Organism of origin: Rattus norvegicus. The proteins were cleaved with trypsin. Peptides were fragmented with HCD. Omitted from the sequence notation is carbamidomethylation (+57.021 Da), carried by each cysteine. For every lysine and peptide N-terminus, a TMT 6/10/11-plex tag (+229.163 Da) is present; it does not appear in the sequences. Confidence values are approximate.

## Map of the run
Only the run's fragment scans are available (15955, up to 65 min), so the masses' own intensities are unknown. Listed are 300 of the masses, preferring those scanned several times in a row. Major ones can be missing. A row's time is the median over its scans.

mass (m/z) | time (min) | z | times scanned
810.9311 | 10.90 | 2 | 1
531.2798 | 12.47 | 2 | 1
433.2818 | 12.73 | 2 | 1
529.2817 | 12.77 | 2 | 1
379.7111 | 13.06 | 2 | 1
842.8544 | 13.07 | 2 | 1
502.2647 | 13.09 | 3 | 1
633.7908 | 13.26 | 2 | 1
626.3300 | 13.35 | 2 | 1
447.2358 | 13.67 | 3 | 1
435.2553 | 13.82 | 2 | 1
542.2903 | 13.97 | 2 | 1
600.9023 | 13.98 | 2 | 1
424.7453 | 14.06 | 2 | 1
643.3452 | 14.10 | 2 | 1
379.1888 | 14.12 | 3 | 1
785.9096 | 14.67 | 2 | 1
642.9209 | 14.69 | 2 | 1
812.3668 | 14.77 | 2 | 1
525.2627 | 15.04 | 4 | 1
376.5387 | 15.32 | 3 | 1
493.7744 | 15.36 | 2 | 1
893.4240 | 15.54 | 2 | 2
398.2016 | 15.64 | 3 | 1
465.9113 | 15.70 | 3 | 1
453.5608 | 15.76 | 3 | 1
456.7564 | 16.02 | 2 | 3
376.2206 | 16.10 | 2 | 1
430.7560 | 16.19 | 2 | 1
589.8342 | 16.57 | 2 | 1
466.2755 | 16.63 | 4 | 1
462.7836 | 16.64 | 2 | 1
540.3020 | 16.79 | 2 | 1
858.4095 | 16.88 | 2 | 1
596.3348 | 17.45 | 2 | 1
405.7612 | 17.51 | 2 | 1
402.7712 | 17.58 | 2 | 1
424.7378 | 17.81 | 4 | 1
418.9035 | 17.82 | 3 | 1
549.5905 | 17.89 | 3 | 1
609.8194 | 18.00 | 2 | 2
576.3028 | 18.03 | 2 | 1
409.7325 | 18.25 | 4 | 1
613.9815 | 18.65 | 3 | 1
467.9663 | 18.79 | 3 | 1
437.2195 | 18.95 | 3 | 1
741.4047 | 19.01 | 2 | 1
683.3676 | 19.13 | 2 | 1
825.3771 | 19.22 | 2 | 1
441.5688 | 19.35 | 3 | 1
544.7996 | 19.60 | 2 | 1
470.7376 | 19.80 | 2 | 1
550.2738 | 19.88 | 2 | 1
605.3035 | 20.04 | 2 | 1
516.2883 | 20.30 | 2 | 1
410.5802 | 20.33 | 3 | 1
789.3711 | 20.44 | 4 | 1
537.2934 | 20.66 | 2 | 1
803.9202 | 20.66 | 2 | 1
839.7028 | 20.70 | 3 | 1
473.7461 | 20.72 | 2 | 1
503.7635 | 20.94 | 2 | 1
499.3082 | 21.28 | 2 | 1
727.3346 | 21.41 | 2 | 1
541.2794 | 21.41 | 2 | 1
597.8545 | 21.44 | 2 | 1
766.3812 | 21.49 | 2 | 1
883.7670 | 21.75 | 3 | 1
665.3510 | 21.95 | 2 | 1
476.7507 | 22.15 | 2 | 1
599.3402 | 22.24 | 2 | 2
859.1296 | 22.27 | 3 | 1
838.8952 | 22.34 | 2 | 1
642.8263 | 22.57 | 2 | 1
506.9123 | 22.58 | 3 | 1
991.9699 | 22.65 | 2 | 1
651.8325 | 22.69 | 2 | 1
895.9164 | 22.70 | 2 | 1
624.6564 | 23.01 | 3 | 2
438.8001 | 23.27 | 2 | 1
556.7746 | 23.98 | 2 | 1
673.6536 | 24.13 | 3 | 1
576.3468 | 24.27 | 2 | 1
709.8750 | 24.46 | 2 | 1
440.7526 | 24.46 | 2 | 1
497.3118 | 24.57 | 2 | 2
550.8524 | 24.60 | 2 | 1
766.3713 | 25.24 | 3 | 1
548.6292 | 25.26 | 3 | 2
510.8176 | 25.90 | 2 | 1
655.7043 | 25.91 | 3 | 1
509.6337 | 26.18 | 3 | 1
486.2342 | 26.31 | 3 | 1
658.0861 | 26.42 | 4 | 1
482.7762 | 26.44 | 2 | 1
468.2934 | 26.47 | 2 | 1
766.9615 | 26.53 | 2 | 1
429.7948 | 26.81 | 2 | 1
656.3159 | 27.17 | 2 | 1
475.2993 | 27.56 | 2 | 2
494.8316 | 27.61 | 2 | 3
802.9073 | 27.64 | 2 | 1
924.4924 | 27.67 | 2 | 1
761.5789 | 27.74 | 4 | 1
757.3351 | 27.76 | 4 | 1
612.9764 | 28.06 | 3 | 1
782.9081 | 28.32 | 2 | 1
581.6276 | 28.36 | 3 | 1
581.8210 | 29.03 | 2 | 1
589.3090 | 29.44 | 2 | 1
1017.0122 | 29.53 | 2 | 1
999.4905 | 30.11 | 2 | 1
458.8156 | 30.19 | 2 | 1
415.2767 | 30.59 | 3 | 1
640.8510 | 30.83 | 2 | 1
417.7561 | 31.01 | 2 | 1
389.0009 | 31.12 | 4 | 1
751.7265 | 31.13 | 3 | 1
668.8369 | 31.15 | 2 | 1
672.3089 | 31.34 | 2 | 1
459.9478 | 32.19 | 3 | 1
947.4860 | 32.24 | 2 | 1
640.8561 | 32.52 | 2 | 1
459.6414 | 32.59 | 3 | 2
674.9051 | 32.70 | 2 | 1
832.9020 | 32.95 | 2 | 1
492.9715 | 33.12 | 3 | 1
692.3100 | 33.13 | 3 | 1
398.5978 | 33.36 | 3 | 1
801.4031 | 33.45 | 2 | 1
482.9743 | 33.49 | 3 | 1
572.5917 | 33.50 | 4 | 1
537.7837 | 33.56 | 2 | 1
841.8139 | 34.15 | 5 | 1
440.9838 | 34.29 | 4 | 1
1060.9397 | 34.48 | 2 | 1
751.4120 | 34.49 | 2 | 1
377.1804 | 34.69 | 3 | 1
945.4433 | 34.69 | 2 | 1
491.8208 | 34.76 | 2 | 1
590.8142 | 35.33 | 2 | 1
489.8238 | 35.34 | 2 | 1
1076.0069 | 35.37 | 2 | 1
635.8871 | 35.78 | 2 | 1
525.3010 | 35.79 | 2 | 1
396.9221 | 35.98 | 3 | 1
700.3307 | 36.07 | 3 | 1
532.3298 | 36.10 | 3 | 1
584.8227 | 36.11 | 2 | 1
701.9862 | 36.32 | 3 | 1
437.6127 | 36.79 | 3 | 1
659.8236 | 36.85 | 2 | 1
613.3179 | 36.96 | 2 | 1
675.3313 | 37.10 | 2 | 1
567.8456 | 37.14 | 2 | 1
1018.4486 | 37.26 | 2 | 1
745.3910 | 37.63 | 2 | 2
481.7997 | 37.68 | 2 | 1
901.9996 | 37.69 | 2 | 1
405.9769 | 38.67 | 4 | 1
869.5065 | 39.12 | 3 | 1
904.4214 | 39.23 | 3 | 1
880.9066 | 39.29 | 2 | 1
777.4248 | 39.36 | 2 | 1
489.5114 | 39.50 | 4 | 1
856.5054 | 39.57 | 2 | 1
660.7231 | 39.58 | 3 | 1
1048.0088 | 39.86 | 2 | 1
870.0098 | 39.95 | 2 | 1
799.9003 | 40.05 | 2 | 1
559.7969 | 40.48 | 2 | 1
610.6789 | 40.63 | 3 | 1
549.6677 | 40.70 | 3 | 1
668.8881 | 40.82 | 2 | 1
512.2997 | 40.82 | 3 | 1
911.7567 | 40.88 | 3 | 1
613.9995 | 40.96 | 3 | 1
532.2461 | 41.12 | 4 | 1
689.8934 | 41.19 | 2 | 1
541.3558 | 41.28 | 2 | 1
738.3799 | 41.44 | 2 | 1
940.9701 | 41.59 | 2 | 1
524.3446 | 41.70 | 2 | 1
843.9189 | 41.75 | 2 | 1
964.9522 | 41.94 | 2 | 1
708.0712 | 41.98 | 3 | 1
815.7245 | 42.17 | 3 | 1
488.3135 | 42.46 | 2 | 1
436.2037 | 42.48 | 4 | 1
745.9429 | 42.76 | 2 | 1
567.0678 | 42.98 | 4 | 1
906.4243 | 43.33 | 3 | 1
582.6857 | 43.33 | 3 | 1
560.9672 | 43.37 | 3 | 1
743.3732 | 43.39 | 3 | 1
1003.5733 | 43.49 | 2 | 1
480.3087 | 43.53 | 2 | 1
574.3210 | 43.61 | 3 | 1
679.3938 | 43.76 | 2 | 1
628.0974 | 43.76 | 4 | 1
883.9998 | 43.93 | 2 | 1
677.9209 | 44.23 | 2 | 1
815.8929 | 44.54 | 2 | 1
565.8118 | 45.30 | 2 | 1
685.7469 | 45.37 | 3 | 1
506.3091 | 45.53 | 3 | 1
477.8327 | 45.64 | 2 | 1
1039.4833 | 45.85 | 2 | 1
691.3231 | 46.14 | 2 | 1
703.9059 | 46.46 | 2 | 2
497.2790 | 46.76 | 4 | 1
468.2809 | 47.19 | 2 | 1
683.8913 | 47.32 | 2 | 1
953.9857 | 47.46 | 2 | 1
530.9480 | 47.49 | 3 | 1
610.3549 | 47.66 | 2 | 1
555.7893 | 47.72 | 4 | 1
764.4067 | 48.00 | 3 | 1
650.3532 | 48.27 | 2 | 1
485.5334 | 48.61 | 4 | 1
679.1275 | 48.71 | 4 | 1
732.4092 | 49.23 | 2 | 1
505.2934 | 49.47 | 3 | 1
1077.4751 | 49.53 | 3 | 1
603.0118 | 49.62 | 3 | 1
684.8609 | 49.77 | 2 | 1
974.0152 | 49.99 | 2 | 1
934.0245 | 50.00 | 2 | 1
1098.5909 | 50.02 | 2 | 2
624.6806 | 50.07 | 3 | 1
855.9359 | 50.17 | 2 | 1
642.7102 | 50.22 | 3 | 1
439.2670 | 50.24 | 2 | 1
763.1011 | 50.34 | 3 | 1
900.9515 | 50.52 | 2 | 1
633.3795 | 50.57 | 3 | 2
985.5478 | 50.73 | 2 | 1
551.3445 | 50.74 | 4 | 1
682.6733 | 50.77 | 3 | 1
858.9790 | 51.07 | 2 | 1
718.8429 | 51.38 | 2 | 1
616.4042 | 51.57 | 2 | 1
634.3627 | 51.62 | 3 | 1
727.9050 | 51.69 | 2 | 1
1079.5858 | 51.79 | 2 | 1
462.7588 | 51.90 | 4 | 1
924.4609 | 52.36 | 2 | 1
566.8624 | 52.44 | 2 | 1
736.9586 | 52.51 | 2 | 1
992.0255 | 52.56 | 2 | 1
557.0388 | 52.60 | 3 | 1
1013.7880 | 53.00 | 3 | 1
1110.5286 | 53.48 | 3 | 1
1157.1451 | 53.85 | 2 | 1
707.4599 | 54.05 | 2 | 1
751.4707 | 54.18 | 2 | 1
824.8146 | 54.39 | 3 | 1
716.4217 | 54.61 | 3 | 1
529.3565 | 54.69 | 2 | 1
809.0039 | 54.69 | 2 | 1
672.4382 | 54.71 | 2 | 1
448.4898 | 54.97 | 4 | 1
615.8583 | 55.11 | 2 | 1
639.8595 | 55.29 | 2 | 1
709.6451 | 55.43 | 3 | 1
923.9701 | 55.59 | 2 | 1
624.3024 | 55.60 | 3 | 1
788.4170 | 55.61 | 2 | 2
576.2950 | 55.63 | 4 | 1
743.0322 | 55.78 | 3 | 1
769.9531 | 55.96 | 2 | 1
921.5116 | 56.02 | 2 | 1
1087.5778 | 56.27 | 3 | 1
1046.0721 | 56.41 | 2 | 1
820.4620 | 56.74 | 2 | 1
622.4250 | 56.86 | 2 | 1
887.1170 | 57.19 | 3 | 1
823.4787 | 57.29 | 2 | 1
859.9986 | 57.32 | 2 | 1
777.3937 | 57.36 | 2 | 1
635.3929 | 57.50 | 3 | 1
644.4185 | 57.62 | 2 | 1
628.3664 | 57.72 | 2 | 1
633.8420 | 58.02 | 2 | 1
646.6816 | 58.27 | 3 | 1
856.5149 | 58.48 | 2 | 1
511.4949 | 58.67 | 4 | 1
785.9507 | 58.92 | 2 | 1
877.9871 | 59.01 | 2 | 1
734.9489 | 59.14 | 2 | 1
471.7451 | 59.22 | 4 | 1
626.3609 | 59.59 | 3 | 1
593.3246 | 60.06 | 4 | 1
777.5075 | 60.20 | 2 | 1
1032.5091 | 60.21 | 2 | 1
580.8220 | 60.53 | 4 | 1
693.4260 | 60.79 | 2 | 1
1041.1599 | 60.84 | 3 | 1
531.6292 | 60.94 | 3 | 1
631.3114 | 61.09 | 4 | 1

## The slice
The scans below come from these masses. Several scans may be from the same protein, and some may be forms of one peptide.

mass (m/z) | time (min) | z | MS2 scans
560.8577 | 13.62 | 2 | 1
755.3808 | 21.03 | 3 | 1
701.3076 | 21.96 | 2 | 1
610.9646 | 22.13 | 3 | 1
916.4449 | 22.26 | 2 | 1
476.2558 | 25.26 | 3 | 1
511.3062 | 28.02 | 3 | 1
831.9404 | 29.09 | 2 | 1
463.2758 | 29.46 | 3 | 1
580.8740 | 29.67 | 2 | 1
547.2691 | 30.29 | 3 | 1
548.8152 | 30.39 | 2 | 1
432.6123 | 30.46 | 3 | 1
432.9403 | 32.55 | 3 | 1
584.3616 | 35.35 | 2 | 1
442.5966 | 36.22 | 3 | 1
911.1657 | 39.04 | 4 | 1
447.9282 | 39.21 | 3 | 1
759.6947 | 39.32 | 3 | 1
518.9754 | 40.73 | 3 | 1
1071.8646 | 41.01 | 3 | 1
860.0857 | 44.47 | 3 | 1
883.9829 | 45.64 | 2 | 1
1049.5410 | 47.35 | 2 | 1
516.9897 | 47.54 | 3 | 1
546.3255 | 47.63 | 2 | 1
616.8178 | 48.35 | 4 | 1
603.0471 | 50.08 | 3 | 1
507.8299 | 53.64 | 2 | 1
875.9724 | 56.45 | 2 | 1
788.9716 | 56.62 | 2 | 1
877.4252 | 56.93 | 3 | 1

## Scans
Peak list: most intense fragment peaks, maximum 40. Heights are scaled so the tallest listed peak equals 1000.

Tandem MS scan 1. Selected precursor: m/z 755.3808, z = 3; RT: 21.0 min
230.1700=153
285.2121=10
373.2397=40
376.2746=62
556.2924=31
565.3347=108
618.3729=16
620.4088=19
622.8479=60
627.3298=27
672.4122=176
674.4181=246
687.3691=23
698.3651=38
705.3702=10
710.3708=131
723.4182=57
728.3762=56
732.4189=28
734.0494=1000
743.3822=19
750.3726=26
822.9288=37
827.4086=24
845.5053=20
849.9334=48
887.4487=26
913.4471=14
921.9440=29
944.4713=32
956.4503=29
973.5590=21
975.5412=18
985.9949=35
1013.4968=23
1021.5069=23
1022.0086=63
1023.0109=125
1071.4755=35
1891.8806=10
Suggested sequence: M(ox)NEAAEEDRQLNNQK
ID confidence: almost certain
Other candidates: nothing close
Peak labels:
p-CH4SO(3+) 734.05
cleaved tag 230.17
y7(2+) 565.33
y1 376.27
y8(2+) 622.85
b5-CH4SO 698.37
y12(2+) 822.93
b8-CH4SO 1071.48
y14(2+) 944.47
b3-CH4SO 556.29
b7-CH4SO 956.45
y4 732.42
b4-CH4SO 627.33
y13(2+) 887.45
b6-CH4SO 827.41
y9(2+) 687.37
y6 973.56
y5 845.51
y10-NH3(2+) 743.38
y3 618.37

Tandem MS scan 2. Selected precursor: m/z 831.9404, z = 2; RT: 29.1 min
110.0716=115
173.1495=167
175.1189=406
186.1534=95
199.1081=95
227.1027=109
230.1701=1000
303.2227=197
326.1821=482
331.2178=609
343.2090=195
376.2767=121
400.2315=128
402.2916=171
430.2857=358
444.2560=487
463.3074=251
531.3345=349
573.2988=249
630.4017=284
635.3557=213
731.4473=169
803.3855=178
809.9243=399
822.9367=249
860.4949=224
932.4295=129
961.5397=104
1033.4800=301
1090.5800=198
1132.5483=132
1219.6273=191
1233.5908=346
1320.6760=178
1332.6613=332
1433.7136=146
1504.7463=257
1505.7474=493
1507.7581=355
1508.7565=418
Suggested sequence: TVTVTETEETPAR
ID confidence: almost certain
Other candidates: nothing close
Peak labels:
cleaved tag 230.17
b1 331.22
y4 444.26
y3-NH3 326.18
y1 175.12
b2 430.29
b3 531.33
y11 1233.59
y12 1332.66
y9 1033.48
b4 630.40
p-H2O(2+) 822.94
y5 573.30
b6 860.49
b8 1090.58
a1 303.22
y3 343.21
b9 1219.63
b10 1320.68
y7 803.39
a2 402.29
b5 731.45
y10 1132.55
y8 932.43
b7 961.54
TP internal 199.11

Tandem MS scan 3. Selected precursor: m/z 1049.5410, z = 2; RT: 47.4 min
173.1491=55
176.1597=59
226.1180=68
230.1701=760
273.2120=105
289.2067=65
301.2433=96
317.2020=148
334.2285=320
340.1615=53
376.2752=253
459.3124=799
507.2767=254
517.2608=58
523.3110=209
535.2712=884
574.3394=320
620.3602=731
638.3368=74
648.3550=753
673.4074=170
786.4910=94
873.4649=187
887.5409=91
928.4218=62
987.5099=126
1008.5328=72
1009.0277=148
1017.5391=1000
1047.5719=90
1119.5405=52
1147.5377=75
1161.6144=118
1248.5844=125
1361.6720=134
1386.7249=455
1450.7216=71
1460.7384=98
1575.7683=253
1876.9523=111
Suggested sequence: unknown

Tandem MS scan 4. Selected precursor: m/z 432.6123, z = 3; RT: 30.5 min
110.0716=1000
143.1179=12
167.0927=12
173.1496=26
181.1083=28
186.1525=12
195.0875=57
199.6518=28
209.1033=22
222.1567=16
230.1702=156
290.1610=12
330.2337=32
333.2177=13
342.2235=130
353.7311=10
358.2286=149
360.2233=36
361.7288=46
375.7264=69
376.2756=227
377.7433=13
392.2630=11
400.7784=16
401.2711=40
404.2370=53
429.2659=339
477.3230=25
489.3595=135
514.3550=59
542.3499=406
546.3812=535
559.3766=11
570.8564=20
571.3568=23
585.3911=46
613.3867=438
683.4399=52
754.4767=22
Suggested sequence: QALAHGLK
ID confidence: almost certain
Other candidates: nothing close
Peak labels:
H immonium 110.07
y3 546.38
b4 613.39
b3 542.35
b2 429.27
y1 376.28
cleaved tag 230.17
b1 358.23
y2 489.36
y4(2+) 342.22
b5(2+) 375.73
a3 514.36
HG internal 195.09
b6(2+) 404.24
y4 683.44
a4 585.39
a2 401.27
a1 330.23
AH-CO internal 181.11
AH internal 209.10
y5 754.48
y5(2+) 377.74
HG-CO internal 167.09

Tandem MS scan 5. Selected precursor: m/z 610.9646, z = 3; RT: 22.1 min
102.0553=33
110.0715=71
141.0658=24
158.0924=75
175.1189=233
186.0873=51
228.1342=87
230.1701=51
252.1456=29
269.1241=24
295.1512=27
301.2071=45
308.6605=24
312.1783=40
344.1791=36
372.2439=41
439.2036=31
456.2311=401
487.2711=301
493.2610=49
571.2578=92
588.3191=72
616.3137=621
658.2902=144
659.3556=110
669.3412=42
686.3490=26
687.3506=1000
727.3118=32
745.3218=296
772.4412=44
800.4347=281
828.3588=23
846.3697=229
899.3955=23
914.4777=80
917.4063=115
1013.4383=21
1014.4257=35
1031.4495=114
Suggested sequence: AADEALNATSSN(deam)GSHR
ID confidence: almost certain
Other candidates: nothing close
Peak labels:
b5 687.35
b4 616.31
y4 456.23
b3 487.27
y7 745.32
b6 800.43
y1 175.12
y8 846.37
y6 658.29
y9 917.41
y10 1031.45
a5 659.36
y5 571.26
LN internal 228.13
b7 914.48
y1-NH3 158.09
a4 588.32
H immonium 110.07
NA internal 186.09
cleaved tag 230.17
b1 301.21
a6 772.44
b5-H2O 669.34
b2 372.24
y2 312.18
y10-NH3 1014.43
E immonium 102.06
y7-H2O 727.31
y4-NH3 439.20
y2-NH3 295.15
y9-H2O 899.40
y8-H2O 828.36
y10-H2O 1013.44

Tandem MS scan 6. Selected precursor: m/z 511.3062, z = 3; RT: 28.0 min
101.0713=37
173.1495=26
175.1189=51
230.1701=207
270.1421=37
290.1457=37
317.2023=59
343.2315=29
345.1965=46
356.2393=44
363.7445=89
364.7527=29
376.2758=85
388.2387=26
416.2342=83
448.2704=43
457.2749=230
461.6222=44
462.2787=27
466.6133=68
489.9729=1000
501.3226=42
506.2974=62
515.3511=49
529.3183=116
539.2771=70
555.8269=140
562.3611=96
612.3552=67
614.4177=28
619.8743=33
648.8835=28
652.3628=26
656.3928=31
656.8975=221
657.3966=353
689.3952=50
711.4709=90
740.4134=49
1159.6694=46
Suggested sequence: DALM(ox)QPVRK
ID confidence: almost certain
Other candidates: nothing close
Peak labels:
p-CH4SO(3+) 489.97
cleaved tag 230.17
b3 529.32
y4-NH3 711.47
y1 376.28
b2 416.23
b4-CH4SO 612.36
a1 317.20
b5-CH4SO 740.41
y2-NH3 515.35
b1 345.20
y4-NH3(2+) 356.24
a3 501.32
Q immonium 101.07
y4(2+) 364.75
y3-NH3 614.42
a2 388.24

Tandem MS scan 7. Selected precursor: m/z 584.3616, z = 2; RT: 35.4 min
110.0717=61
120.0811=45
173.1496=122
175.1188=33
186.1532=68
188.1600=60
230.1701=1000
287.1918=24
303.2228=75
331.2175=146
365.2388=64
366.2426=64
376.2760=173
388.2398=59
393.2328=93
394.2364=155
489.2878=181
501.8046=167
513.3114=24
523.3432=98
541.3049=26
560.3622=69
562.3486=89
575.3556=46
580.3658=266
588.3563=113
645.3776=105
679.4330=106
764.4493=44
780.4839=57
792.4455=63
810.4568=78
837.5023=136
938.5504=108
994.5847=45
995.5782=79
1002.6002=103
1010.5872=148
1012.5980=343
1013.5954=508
Suggested sequence: TGTVGFK
ID confidence: almost certain
Other candidates: nothing close
Peak labels:
cleaved tag 230.17
y3 580.37
b3 489.29
y1 376.28
b1 331.22
y6 837.50
b4 588.36
y4 679.43
b5 645.38
y2 523.34
a1 303.22
a4 560.36
b6 792.45
b2 388.24
y5 780.48
p-H2O(2+) 575.36
F immonium 120.08
a6 764.45

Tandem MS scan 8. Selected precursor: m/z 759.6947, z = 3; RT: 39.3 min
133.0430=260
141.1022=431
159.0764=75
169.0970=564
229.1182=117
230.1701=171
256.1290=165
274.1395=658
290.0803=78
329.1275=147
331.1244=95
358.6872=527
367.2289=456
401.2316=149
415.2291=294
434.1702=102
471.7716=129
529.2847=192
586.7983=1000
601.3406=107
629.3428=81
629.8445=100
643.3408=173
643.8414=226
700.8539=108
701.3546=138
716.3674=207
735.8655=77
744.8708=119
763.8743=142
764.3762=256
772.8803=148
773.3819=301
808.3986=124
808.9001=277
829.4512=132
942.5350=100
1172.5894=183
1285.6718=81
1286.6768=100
Suggested sequence: HPHDIIDDIN(deam)SGAVECPAS
ID confidence: almost certain
Other candidates: nothing close
Peak labels:
b8(2+) 586.80
y3 274.14
PA internal 169.10
b4(2+) 358.69
b1 367.23
PA-CO internal 141.10
b5(2+) 415.23
C(cam) immonium 133.04
b12-H2O(2+) M+1 764.38
b9(2+) M+1 643.84
b4 716.37
b7(2+) 529.28
b8 1172.59
b9(2+) 643.34
cleaved tag 230.17
y3-H2O 256.13
b12(2+) 772.88
CPA internal 329.13
b12-H2O(2+) 763.87
b10(2+) M+1 701.35
b5 829.45
b6(2+) 471.77
b13(2+) 808.40
DI internal 229.12
b10(2+) 700.85
b3 601.34
y4 434.17
b9 M+1 1286.68
b6 942.54
N(deam)SGA internal 331.12
b9 1285.67
EC internal 290.08
y2-H2O 159.08

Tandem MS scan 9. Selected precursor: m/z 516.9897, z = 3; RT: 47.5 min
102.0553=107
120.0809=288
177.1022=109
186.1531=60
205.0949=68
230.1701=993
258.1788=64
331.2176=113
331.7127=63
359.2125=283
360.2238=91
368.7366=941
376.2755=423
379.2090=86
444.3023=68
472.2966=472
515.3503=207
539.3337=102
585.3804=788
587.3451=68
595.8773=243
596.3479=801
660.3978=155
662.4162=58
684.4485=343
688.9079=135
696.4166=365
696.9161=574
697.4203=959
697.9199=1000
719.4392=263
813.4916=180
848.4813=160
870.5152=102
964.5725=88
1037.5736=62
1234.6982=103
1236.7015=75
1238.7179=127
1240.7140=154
Suggested sequence: ELLVEGFRK
ID confidence: almost certain
Other candidates: nothing close
Peak labels:
cleaved tag 230.17
y4(2+) 368.74
b3 585.38
b2 472.30
y1 376.28
b4 684.45
F immonium 120.08
b1 359.21
y4-NH3 719.44
y8(2+) 595.88
y2-NH3 515.35
b5 813.49
y5-NH3 848.48
a1 331.22
GF-CO internal 177.10
E immonium 102.06
b6 870.52
y7(2+) 539.33
y4-NH3(2+) 360.22
y6 964.57
GF internal 205.09
a2 444.30
b8(2+) 587.35
y2-NH3(2+) 258.18
y3-NH3(2+) 331.71
y3-NH3 662.42

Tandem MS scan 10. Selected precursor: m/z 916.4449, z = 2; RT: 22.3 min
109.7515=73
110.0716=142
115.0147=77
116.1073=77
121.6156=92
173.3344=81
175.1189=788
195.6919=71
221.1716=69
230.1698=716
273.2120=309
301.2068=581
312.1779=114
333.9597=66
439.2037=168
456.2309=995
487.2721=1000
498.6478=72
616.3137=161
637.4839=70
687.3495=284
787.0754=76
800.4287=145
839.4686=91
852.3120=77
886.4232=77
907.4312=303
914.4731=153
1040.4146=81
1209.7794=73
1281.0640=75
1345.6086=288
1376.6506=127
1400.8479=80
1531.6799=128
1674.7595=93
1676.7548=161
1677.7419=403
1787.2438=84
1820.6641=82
Suggested sequence: AADEALNATSSN(deam)GSHR at M+1
ID confidence: highly likely
Other candidates: nothing close
Peak labels:
b3 487.27
y4 456.23
y1 175.12
cleaved tag 230.17
b1 301.21
a1 273.21
p-NH3(2+) 907.43
b5 687.35
y4-NH3 439.20
b4 616.31
b7 914.47
b6 800.43
H immonium 110.07
y2 312.18

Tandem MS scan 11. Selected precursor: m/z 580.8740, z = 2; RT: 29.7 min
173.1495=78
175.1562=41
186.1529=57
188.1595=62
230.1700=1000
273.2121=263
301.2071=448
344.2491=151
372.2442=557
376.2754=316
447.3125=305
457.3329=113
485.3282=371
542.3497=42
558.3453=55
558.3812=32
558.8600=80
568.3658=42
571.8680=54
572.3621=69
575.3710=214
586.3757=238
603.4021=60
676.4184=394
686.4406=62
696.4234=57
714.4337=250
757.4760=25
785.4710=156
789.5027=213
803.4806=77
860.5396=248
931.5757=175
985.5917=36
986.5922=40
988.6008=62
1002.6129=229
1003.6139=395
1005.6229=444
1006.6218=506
Suggested sequence: AALTQAK
ID confidence: almost certain
Other candidates: nothing close
Peak labels:
cleaved tag 230.17
b2 372.24
b1 301.21
y4 676.42
b3 485.33
y1 376.28
y2 447.31
a1 273.21
b5 714.43
y6 860.54
b4 586.38
y3 575.37
y5 789.50
b6 785.47
a2 344.25
a3 457.33
p-NH3(2+) 572.36
a5 686.44
b5-H2O 696.42
y3-NH3 558.35
p-H2O(2+) 571.87
b4-H2O 568.37
a4 558.38
a6 757.48

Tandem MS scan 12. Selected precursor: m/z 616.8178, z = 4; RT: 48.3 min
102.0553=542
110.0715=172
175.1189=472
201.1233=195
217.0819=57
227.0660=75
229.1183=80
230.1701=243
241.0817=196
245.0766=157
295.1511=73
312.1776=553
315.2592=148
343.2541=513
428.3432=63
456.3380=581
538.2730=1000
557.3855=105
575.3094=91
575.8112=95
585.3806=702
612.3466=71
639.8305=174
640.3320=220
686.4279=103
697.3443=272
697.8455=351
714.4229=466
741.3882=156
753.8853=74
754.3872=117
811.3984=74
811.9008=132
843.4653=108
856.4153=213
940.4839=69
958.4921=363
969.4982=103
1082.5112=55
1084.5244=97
Suggested sequence: LLEEEDLDELNIRDPEHR
ID confidence: almost certain
Other candidates: nothing close
Peak labels:
y4 538.27
b3 585.38
b2 456.34
y2 312.18
E immonium 102.06
b1 343.25
y1 175.12
b4 714.42
b6 958.49
y11(2+) M+1 697.85
y11(2+) 697.34
cleaved tag 230.17
y10(2+) M+1 640.33
DL-CO internal 201.12
y10(2+) 639.83
H immonium 110.07
ED internal 245.08
a1 315.26
y13(2+) M+1 811.90
y12(2+) M+1 754.39
b5 843.47
a3 557.39
a4 686.43
y9(2+) M+1 575.81
y9(2+) 575.31
DL internal 229.12
ED-H2O internal 227.07
y13(2+) 811.40
y12(2+) 753.89
y2-NH3 295.15
b6-H2O 940.48
a2 428.34
ED-CO internal 217.08

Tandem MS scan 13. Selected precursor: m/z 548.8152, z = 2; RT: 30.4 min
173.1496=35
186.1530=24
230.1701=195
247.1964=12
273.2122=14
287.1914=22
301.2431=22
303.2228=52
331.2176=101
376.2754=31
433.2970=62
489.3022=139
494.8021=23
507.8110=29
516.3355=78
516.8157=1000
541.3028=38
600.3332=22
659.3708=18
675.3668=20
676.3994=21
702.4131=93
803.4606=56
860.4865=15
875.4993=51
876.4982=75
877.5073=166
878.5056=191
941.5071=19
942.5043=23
Suggested sequence: none found

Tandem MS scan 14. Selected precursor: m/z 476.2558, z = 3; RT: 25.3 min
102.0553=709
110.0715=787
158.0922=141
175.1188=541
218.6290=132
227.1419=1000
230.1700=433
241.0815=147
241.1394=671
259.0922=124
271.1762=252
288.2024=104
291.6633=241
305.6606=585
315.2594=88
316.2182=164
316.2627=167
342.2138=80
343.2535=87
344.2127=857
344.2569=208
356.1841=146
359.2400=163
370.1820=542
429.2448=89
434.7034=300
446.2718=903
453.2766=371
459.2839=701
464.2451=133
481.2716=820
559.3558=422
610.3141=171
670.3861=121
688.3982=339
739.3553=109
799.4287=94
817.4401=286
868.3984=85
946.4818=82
Suggested sequence: NHEEEISALR
ID confidence: almost certain
Other candidates: nothing close
Peak labels:
y4 446.27
b1 344.21
b2 481.27
H immonium 110.07
E immonium 102.06
b2(2+) 241.14
b3(2+) 305.66
b4(2+) 370.18
y1 175.12
cleaved tag 230.17
y5 559.36
a2 453.28
y6 688.40
b5(2+) 434.70
y7 817.44
y2-NH3 271.18
b3 610.31
a1 316.22
y3 359.24
EE-H2O internal 241.08
y1-NH3 158.09
b2-NH3 464.25
EE internal 259.09
y6-H2O 670.39
b4 739.36
y2 288.20
y7-H2O 799.43
y4-NH3 429.24
b5 868.40
y8 946.48
y3-NH3 342.21

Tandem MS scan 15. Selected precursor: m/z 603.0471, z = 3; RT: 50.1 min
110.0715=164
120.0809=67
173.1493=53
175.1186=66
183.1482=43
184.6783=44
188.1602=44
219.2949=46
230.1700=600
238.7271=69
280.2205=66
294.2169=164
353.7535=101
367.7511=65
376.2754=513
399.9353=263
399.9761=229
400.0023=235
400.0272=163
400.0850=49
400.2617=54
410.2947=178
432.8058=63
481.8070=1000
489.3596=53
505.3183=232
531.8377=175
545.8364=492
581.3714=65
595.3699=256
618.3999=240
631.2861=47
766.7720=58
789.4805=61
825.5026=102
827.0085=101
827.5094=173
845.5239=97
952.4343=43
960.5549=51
Suggested sequence: KFIDQVIEK
ID confidence: almost certain
Other candidates: nothing close
Peak labels:
b4(2+) 481.81
cleaved tag 230.17
y1 376.28
b5(2+) 545.84
b6(2+) 595.37
y3 618.40
y2 505.32
b1(2+) 294.22
y5 845.52
F immonium 120.08
b2(2+) 367.75
y6 960.55

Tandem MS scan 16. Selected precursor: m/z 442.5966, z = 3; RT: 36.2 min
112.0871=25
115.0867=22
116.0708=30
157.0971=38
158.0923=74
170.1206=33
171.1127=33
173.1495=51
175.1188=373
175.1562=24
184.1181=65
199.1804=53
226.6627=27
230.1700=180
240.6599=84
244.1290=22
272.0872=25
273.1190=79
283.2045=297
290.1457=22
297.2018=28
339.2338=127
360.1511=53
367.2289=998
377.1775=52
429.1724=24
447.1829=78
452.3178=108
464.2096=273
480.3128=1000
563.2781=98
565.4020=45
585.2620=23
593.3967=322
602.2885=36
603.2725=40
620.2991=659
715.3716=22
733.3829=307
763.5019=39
Suggested sequence: HLIIGVSSDR
ID confidence: almost certain
Other candidates: nothing close
Peak labels:
b2 480.31
b1 367.23
y6 620.30
y1 175.12
b3 593.40
y7 733.38
y4 464.21
cleaved tag 230.17
a1 339.23
a2 452.32
y5 563.28
b2(2+) 240.66
y2-NH3 273.12
y4-NH3 447.18
y1-NH3 158.09
b1(2+) 184.12
y3-NH3 360.15
y3 377.18
a3 565.40
y6-NH3 603.27
b5 763.50
GV internal 157.10
y6-H2O 602.29
IG internal 171.11
b3(2+) 297.20
R-NH3 immonium 112.09
y2 290.15
GVS internal 244.13
y7-H2O 715.37

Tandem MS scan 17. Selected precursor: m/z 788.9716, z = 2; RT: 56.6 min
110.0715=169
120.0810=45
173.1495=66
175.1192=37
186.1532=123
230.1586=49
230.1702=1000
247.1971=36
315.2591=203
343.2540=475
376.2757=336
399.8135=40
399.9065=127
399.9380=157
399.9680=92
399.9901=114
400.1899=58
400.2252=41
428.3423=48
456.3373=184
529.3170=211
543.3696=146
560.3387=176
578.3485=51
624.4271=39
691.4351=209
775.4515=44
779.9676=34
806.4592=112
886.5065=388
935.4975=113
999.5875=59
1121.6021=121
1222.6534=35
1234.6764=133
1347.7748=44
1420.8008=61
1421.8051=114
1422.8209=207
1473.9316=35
Suggested sequence: LISVEDLW(ox)K
ID confidence: highly likely
Other candidates: nothing close
Peak labels:
cleaved tag 230.17
b1 343.25
b6 886.51
y1 376.28
y3 691.44
a1 315.26
b2 456.34
y2-H2O 560.34
b3 543.37
y8 1234.68
y7 1121.60
y5 935.50
y4 806.46
b7 999.59
y2 578.35
a2 428.34
b4-H2O 624.43
p-H2O(2+) 779.97

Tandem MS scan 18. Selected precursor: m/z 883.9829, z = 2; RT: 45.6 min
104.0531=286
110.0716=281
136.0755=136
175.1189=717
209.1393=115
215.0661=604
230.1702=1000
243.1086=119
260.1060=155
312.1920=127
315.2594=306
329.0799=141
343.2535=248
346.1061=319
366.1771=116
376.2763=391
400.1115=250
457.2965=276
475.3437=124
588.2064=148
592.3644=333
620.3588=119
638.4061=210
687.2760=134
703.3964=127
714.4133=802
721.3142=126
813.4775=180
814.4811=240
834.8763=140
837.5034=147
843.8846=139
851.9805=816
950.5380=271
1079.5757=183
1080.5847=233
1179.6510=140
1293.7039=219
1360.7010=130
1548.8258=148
Suggested sequence: INYM(ox)YAQYVK
ID confidence: almost certain
Other candidates: nothing close
Peak labels:
cleaved tag 230.17
p-CH4SO(2+) 851.98
y1 376.28
a3 592.36
a1 315.26
M immonium 104.05
b2 457.30
b1 343.25
y3 638.41
y5 837.50
Y immonium 136.08
y9-CH4SO 1360.70
b4-CH4SO 703.40
y2 475.34
b3 620.36

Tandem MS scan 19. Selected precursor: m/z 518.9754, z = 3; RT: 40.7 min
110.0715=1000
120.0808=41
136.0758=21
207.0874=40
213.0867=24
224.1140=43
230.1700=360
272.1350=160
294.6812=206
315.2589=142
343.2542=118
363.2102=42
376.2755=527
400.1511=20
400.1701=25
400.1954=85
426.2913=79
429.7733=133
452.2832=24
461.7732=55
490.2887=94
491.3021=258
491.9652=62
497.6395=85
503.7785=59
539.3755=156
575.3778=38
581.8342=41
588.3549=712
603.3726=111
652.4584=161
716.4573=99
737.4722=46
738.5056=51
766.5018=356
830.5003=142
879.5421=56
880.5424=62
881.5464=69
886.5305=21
Suggested sequence: IM(ox)LLNHPDK
ID confidence: about even
Other candidates: IM(ox)ILNHPDK [about even]
Peak labels (best match):
H immonium 110.07
y3 588.35
y1 376.28
cleaved tag 230.17
b5-CH4SO 766.50
y2 491.30
y3(2+) 294.68
b4-CH4SO 652.46
b3-CH4SO 539.38
b5 830.50
a1 315.26
b1 343.25
b3 603.37
b4 716.46
b2 490.29
p-CH4SO(3+) 497.64
b2-CH4SO 426.29
y4(2+) 363.21
a3 575.38
PD internal 213.09

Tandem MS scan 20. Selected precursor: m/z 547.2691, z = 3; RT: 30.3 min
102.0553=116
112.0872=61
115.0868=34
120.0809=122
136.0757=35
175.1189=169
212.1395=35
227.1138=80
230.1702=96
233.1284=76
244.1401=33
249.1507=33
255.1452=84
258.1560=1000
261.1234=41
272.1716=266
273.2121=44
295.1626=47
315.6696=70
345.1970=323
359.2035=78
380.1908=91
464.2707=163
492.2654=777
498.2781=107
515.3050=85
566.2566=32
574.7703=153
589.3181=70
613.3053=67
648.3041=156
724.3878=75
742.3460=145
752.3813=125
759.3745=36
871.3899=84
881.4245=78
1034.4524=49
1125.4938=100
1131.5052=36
Suggested sequence: DFPYEEDSRPR
ID confidence: almost certain
Other candidates: nothing close
Peak labels:
y4(2+) 258.16
b2 492.27
b1 345.20
y2 272.17
y1 175.12
a2 464.27
y10(2+) 648.30
y9(2+) 574.77
y6-NH3 742.35
b4 752.38
F immonium 120.08
E immonium 102.06
y4-NH3 498.28
b7 1125.49
cleaved tag 230.17
y6(2+) 380.19
y4 515.31
y2-NH3 255.15
y7-NH3 871.39
b5 881.42
PY-CO internal 233.13
a4 724.39
y5(2+) 315.67
b3 589.32
y5-NH3 613.31
R-NH3 immonium 112.09
y8-NH3 1034.45
PY internal 261.12
y9-NH3 1131.51
y6 759.37
Y immonium 136.08
SR internal 244.14
y4-H2O(2+) 249.15
y9-NH3(2+) 566.26

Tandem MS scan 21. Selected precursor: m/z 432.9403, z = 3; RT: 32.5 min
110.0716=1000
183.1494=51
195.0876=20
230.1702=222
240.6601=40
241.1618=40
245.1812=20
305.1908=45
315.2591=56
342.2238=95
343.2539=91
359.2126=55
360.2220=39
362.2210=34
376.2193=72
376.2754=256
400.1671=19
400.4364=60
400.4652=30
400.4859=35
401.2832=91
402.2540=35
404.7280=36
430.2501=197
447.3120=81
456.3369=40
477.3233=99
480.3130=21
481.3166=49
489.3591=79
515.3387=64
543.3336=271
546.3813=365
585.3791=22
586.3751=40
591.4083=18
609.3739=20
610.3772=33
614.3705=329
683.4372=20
Compared with scan 4, this peptide measures about 0.98 Da heavier. Shared peaks include scan 4's y1, y2, y3, y4 and y4(2+). Moved by the same mass, divided by the ion's charge: scan 4's b1 to 359.21, b2 to 430.25, b3 to 543.33, b4 to 614.37, b5(2+) to 376.22.
Suggested sequence: Q(deam)ALAHGLK
ID confidence: almost certain
Other candidates: nothing close
Peak labels:
H immonium 110.07
y3 546.38
b4 614.37
b3 543.33
y1 376.28
cleaved tag 230.17
b2 430.25
y4(2+) 342.22
y2 489.36
b5(2+) 376.22
a3 515.34
b1 359.21
a4 586.38
b6(2+) 404.73
a2 402.25
y2(2+) 245.18
y4 683.44
HG internal 195.09

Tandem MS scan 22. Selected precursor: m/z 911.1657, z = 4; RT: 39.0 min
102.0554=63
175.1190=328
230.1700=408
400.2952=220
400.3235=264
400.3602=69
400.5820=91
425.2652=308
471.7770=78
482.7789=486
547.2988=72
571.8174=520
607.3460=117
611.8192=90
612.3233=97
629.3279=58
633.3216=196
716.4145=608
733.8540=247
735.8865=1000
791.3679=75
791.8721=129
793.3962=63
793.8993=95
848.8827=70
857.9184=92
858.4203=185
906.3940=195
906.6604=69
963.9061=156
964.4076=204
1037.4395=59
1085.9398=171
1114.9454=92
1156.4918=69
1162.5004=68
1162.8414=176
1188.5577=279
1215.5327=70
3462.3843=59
Suggested sequence: FKDDEEEDDDDDEN(deam)GVGDAELQEQLRR at M+1
ID confidence: highly likely
Other candidates: nothing close
Peak labels:
y13(2+) 735.89
y9(2+) 571.82
b4(2+) 482.78
cleaved tag 230.17
y1 175.12
b3(2+) 425.27
b8(2+) 733.85
b12(2+) M+1 964.41
b11(2+) 906.39
y15(2+) M+1 858.42
b14(2+) 1085.94
b12(2+) 963.91
b9(2+) M+1 791.87
b6(2+) M+1 612.32
y14(2+) M+1 793.90
y15(2+) 857.92
b6(2+) 611.82
y7(2+) 471.78
b9(2+) 791.37
b5(2+) 547.30
b10(2+) 848.88
p-NH3(4+) 906.66
y14(2+) 793.40
E immonium 102.06
y10(2+) 629.33

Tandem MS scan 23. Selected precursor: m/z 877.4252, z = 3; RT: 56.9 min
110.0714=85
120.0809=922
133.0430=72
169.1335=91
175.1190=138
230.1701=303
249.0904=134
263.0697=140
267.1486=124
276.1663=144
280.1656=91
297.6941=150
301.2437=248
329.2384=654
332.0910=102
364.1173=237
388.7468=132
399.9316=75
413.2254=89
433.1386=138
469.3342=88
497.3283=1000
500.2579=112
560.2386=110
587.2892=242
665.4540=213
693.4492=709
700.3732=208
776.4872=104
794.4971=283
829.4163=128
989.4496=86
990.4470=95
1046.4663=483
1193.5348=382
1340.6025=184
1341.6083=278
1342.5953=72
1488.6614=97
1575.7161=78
Suggested sequence: VPAPVTM(ox)DSFFFGCELSSHTR
ID confidence: almost certain
Other candidates: nothing close
Peak labels:
b3 497.33
F immonium 120.08
b5 693.45
b1 329.24
y9 1046.47
y10 1193.53
cleaved tag 230.17
b6 794.50
y11 M+1 1341.61
a1 301.24
y5 587.29
TM(ox)D internal 364.12
a5 665.45
y6 700.37
y11 1340.60
y2 276.17
M(ox)D internal 263.07
y1 175.12
TM(ox) internal 249.09
y7 829.42
y4 500.26
PVTM(ox)D internal 560.24
b6-H2O 776.49
y8 M+1 990.45
y3 413.23
a3 469.33
y8 989.45
H immonium 110.07
C(cam) immonium 133.04

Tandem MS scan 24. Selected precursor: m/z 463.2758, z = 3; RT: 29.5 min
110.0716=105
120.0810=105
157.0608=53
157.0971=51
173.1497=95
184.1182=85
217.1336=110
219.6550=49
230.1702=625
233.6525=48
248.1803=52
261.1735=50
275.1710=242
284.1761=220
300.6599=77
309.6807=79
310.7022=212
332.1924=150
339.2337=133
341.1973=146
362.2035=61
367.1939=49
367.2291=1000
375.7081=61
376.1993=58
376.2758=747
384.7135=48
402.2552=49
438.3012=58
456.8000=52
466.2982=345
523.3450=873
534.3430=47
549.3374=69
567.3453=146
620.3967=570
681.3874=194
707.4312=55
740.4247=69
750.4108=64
Suggested sequence: HVTNSPFK
ID confidence: almost certain
Other candidates: nothing close
Peak labels:
b1 367.23
y2 523.35
y1 376.28
cleaved tag 230.17
y3 620.40
b2 466.30
b3-H2O(2+) 275.17
b3(2+) 284.18
y3(2+) 310.70
b4 681.39
b4-H2O(2+) 332.19
b4(2+) 341.20
b3 567.35
a1 339.23
H immonium 110.07
F immonium 120.08
b1(2+) 184.12
b3-H2O 549.34
b5-H2O 750.41
b5-H2O(2+) 375.71
a2 438.30
b5-NH3(2+) 376.20
y4 707.43
b2(2+) 233.65
b5(2+) 384.71

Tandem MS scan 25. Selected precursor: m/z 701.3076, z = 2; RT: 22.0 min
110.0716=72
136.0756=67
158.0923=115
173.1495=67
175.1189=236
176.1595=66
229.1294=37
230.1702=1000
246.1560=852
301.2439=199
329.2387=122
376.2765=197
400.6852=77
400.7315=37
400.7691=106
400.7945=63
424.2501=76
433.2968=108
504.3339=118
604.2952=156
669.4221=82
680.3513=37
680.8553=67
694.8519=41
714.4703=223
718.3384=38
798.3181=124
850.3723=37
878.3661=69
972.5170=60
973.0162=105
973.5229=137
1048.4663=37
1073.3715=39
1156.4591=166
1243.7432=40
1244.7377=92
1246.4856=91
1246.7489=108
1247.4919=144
Suggested sequence: VCDNCYDAR
ID confidence: almost certain
Other candidates: nothing close
Peak labels:
cleaved tag 230.17
y2 246.16
y1 175.12
a1 301.24
b7 1156.46
b3 604.30
y6 798.32
b1 329.24
y1-NH3 158.09
b5 878.37
Y immonium 136.08
y8 1073.37
b4 718.34
a5 850.37
y2-NH3 229.13

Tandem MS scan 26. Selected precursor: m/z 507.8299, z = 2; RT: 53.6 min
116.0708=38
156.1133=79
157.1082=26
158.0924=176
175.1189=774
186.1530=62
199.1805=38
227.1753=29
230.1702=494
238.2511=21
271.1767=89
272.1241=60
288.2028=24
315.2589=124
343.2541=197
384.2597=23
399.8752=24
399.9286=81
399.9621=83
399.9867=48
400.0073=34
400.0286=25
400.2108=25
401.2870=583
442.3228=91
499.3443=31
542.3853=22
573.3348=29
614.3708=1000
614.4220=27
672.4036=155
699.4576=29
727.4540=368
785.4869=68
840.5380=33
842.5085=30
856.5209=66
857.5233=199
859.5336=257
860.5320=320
Suggested sequence: LVGDLLR
ID confidence: about even
Other candidates: IVGDLLR [about even]
Peak labels (best match):
b4 614.37
y1 175.12
y3 401.29
cleaved tag 230.17
b5 727.45
b1 343.25
y1-NH3 158.09
y6 672.40
a1 315.26
b2 442.32
y2-NH3 271.18
VGD internal 272.12
LL-CO internal 199.18
b6 840.54
b3 499.34
a5 699.46
LL internal 227.18
y5 573.33
y1-H2O 157.11
y2 288.20
y3-NH3 384.26

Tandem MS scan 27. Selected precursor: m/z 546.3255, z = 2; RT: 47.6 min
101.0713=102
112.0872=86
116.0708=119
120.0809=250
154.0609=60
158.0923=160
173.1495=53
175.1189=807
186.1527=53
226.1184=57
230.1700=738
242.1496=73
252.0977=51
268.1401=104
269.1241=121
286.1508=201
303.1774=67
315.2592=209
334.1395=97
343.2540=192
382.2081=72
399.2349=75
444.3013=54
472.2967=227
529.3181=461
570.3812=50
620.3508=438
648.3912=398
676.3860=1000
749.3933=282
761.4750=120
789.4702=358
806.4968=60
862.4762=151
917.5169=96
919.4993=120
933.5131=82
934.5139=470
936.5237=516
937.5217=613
Suggested sequence: IEGFLQR
ID confidence: almost certain
Other candidates: nothing close
Peak labels:
b4 676.39
y1 175.12
cleaved tag 230.17
b3 529.32
y5 620.35
a4 648.39
b5 789.47
y6 749.39
F immonium 120.08
b2 472.30
a1 315.26
y2-NH3 286.15
b1 343.25
y1-NH3 158.09
a5 761.48
Q immonium 101.07
EGF internal 334.14
R-NH3 immonium 112.09
y3-NH3 399.23
LQ internal 242.15
y2 303.18
a2 444.30

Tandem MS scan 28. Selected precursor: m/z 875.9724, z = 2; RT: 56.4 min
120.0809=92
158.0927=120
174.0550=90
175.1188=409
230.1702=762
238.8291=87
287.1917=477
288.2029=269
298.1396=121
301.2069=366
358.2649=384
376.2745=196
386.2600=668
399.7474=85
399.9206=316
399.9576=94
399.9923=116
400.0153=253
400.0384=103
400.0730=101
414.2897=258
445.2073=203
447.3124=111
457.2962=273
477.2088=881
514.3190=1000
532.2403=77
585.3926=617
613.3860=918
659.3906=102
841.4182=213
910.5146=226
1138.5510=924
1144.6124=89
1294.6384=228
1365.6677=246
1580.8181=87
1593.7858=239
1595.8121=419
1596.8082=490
Suggested sequence: GVAGVPAEFSIW(diox)TR
ID confidence: highly likely
Other candidates: nothing close
Peak labels:
b4 514.32
y9 1138.55
b5 613.39
y3-NH3 477.21
cleaved tag 230.17
b2 386.26
a5 585.39
b1 287.19
y1 175.12
a2 358.26
b3 457.30
y12 1365.67
y11 1294.64
b8 910.51
y6 841.42
PAEF internal 445.21
PAE internal 298.14
y1-NH3 158.09
F immonium 120.08
b10 1144.61
PAEFS internal 532.24

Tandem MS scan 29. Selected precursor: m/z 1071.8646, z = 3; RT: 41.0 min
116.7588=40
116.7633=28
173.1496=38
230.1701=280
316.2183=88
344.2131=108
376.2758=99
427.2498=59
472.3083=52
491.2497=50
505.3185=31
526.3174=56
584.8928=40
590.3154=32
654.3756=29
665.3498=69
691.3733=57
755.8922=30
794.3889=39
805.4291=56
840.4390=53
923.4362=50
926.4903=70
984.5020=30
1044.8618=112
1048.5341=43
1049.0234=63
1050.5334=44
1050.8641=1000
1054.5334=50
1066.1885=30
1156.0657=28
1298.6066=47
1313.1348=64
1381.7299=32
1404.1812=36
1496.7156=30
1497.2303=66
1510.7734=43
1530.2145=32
Suggested sequence: NM(ox)VGAGEVDEDLEVETKEECEK
ID confidence: almost certain
Other candidates: nothing close
Peak labels:
cleaved tag 230.17
b1 344.21
y1 376.28
a1 316.22
y11(2+) 926.49
y3 665.35
b2-CH4SO 427.25
y7(2+) 691.37
b3-CH4SO 526.32
y9(2+) 805.43
b7-CH4SO 840.44
b2 491.25
b9-CH4SO 1054.53
y5 923.44
b11-CH4SO 1298.61
p-CH4SO(3+) 1050.53
y13(2+) 1048.53
y8 1510.77
y4 794.39
b3 590.32
y7 1381.73
y2 505.32
p-NH3(3+) 1066.19
y8(2+) 755.89
b5-CH4SO 654.38

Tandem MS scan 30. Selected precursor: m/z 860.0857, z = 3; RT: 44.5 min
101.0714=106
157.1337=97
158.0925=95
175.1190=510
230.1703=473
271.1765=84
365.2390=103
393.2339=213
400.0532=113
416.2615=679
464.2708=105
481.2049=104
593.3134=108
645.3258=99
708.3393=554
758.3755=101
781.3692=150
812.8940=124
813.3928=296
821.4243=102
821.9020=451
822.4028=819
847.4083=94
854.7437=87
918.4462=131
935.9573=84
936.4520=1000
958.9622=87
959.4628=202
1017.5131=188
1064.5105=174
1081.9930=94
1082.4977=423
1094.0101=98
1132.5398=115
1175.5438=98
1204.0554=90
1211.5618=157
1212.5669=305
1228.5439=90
Suggested sequence: YAEDLDQPERDVAANMDQIR
ID confidence: almost certain
Other candidates: nothing close
Peak labels:
b6 936.45
y14(2+) M+1 822.40
y3 416.26
b4 708.34
y1 175.12
cleaved tag 230.17
y14(2+) 821.90
y14-NH3(2+) 813.39
b1 393.23
y9 1017.51
b7 1064.51
b11(2+) 781.37
y8 918.45
y14-H2O(2+) 812.89
y10 1132.54
b3 593.31
Q immonium 101.07
b2 464.27
a1 365.24
b5 821.42
y1-NH3 158.09
y7 847.41
b17(2+) 1081.99
b15(2+) 958.96
y2-NH3 271.18
y16(2+) 935.96

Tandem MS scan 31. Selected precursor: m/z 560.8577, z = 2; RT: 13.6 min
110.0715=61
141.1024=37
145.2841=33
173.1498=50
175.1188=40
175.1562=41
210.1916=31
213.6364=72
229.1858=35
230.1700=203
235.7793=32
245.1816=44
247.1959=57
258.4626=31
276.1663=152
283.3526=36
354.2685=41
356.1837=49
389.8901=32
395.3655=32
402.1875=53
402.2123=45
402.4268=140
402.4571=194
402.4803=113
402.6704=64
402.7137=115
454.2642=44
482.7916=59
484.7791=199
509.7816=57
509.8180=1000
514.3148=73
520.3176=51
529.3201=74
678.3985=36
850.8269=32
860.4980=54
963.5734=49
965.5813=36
Suggested sequence: unassigned

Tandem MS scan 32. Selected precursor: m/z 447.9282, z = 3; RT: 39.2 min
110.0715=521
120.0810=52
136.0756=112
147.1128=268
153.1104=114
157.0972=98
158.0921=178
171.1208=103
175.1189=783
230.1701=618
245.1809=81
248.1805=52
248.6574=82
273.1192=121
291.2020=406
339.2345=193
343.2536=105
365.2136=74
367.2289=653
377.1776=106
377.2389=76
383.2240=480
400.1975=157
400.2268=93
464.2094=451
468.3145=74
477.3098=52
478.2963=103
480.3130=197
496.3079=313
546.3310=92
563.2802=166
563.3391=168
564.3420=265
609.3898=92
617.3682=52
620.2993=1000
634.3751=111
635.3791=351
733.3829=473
Compared with scan 16, this peptide measures about 15.99 Da heavier. The peaks in common include that scan's y1, y3, y4, y5, y6 and y7. Shifted by that mass, divided by the ion's charge: that scan's b1 to 383.22, b2 to 496.31, b2(2+) to 248.66, b3 to 609.39.
Suggested sequence: H(ox)LIIGVSSDR
ID confidence: more likely than not
Other candidates: nothing close
Peak labels:
y6 620.30
y1 175.12
cleaved tag 230.17
H immonium 110.07
b1 383.22
y7 733.38
y4 464.21
b2 496.31
y1-NH3 158.09
y5 563.28
y2-NH3 273.12
y3 377.18
b2-H2O 478.30
GV internal 157.10
b3 609.39
b2(2+) 248.66
a2 468.31

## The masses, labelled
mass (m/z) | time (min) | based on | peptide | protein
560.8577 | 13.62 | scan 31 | unassigned | -
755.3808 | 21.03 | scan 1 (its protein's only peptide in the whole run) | M(ox)NEAAEEDRQLNNQK | Iws1 (rests on one peptide)
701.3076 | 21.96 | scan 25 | VCDNCYDAR | Zfyve1
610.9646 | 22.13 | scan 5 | AADEALNATSSN(deam)GSHR | Stim1
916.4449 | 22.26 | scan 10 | AADEALNATSSN(deam)GSHR at M+1 | Stim1
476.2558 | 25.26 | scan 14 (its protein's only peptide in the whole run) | NHEEEISALR | Krt19 (or a close relative) (rests on one peptide)
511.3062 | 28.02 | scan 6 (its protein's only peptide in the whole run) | DALM(ox)QPVRK | Vps4b (rests on one peptide)
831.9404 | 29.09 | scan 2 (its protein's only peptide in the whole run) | TVTVTETEETPAR | Sde2 (rests on one peptide)
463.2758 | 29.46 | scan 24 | HVTNSPFK | Flnc
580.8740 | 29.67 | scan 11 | AALTQAK | Rbm17
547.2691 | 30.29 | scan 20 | DFPYEEDSRPR | Rbm17
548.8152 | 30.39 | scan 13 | unassigned | -
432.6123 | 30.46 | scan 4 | QALAHGLK | Aco2
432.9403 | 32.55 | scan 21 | Q(deam)ALAHGLK | Aco2
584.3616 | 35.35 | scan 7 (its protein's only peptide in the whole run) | TGTVGFK | Rab34 (rests on one peptide)
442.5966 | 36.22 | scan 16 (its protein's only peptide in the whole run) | HLIIGVSSDR | Atp5f1c (rests on one peptide)
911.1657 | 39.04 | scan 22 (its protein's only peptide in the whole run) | FKDDEEEDDDDDEN(deam)GVGDAELQEQLRR at M+1 | Zcchc8 (rests on one peptide)
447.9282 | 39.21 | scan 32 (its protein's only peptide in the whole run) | H(ox)LIIGVSSDR (uncertain) | Atp5f1c, if the peptide is right (rests on one peptide)
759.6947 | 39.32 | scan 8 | HPHDIIDDIN(deam)SGAVECPAS | Rpl12
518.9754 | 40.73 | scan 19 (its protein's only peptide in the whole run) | IM(ox)LLNHPDK (I or L uncertain) | Dnajc15 (rests on one peptide)
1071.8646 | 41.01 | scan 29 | NM(ox)VGAGEVDEDLEVETKEECEK | Rbm17
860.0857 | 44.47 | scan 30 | YAEDLDQPERDVAANMDQIR | Sash1
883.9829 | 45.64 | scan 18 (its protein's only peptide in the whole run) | INYM(ox)YAQYVK | Pde5a (rests on one peptide)
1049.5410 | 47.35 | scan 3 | unassigned | -
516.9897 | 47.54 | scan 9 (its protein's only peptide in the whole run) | ELLVEGFRK | Gbp4 (rests on one peptide)
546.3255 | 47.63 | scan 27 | IEGFLQR | Parn
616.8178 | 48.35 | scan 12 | LLEEEDLDELNIRDPEHR | Sash1
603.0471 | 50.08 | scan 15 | KFIDQVIEK | Parn
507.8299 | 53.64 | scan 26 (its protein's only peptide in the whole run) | LVGDLLR (I or L uncertain) | Ndel1 (or a close relative) (rests on one peptide)
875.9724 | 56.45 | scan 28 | GVAGVPAEFSIW(diox)TR | Flnc
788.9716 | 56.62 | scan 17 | LISVEDLW(ox)K | Stim1
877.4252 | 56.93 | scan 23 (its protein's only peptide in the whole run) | VPAPVTM(ox)DSFFFGCELSSHTR | Npm3 (rests on one peptide)

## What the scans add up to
- Scans 5, 10 and 17: 2 peptides of Stromal interaction molecule 1 (Stim1, P84903). These scans cover residues 114-122 and 543-558 of its 685 residues.
- Scans 11, 20 and 29: 3 peptides of Splicing factor 45 (Rbm17, Q6AY02). These scans cover residues 35-41, 191-201 and 315-336 of its 405 residues.
- Scans 12 and 30: 2 peptides of SAM and SH3 domain containing 1 (Sash1, A0A8I6GLI1). These scans cover residues 826-843 and 1280-1299 of its 1397 residues.
- Scans 15 and 27: 2 peptides of Poly(A)-specific ribonuclease PARN (Parn, A0A8J8Y7Y5). These scans cover residues 172-187 of its 706 residues.
- Scans 24 and 28: 2 peptides of Filamin-C (Flnc, D3ZHA0). These scans cover residues 2024-2031 and 2328-2341 of its 2726 residues.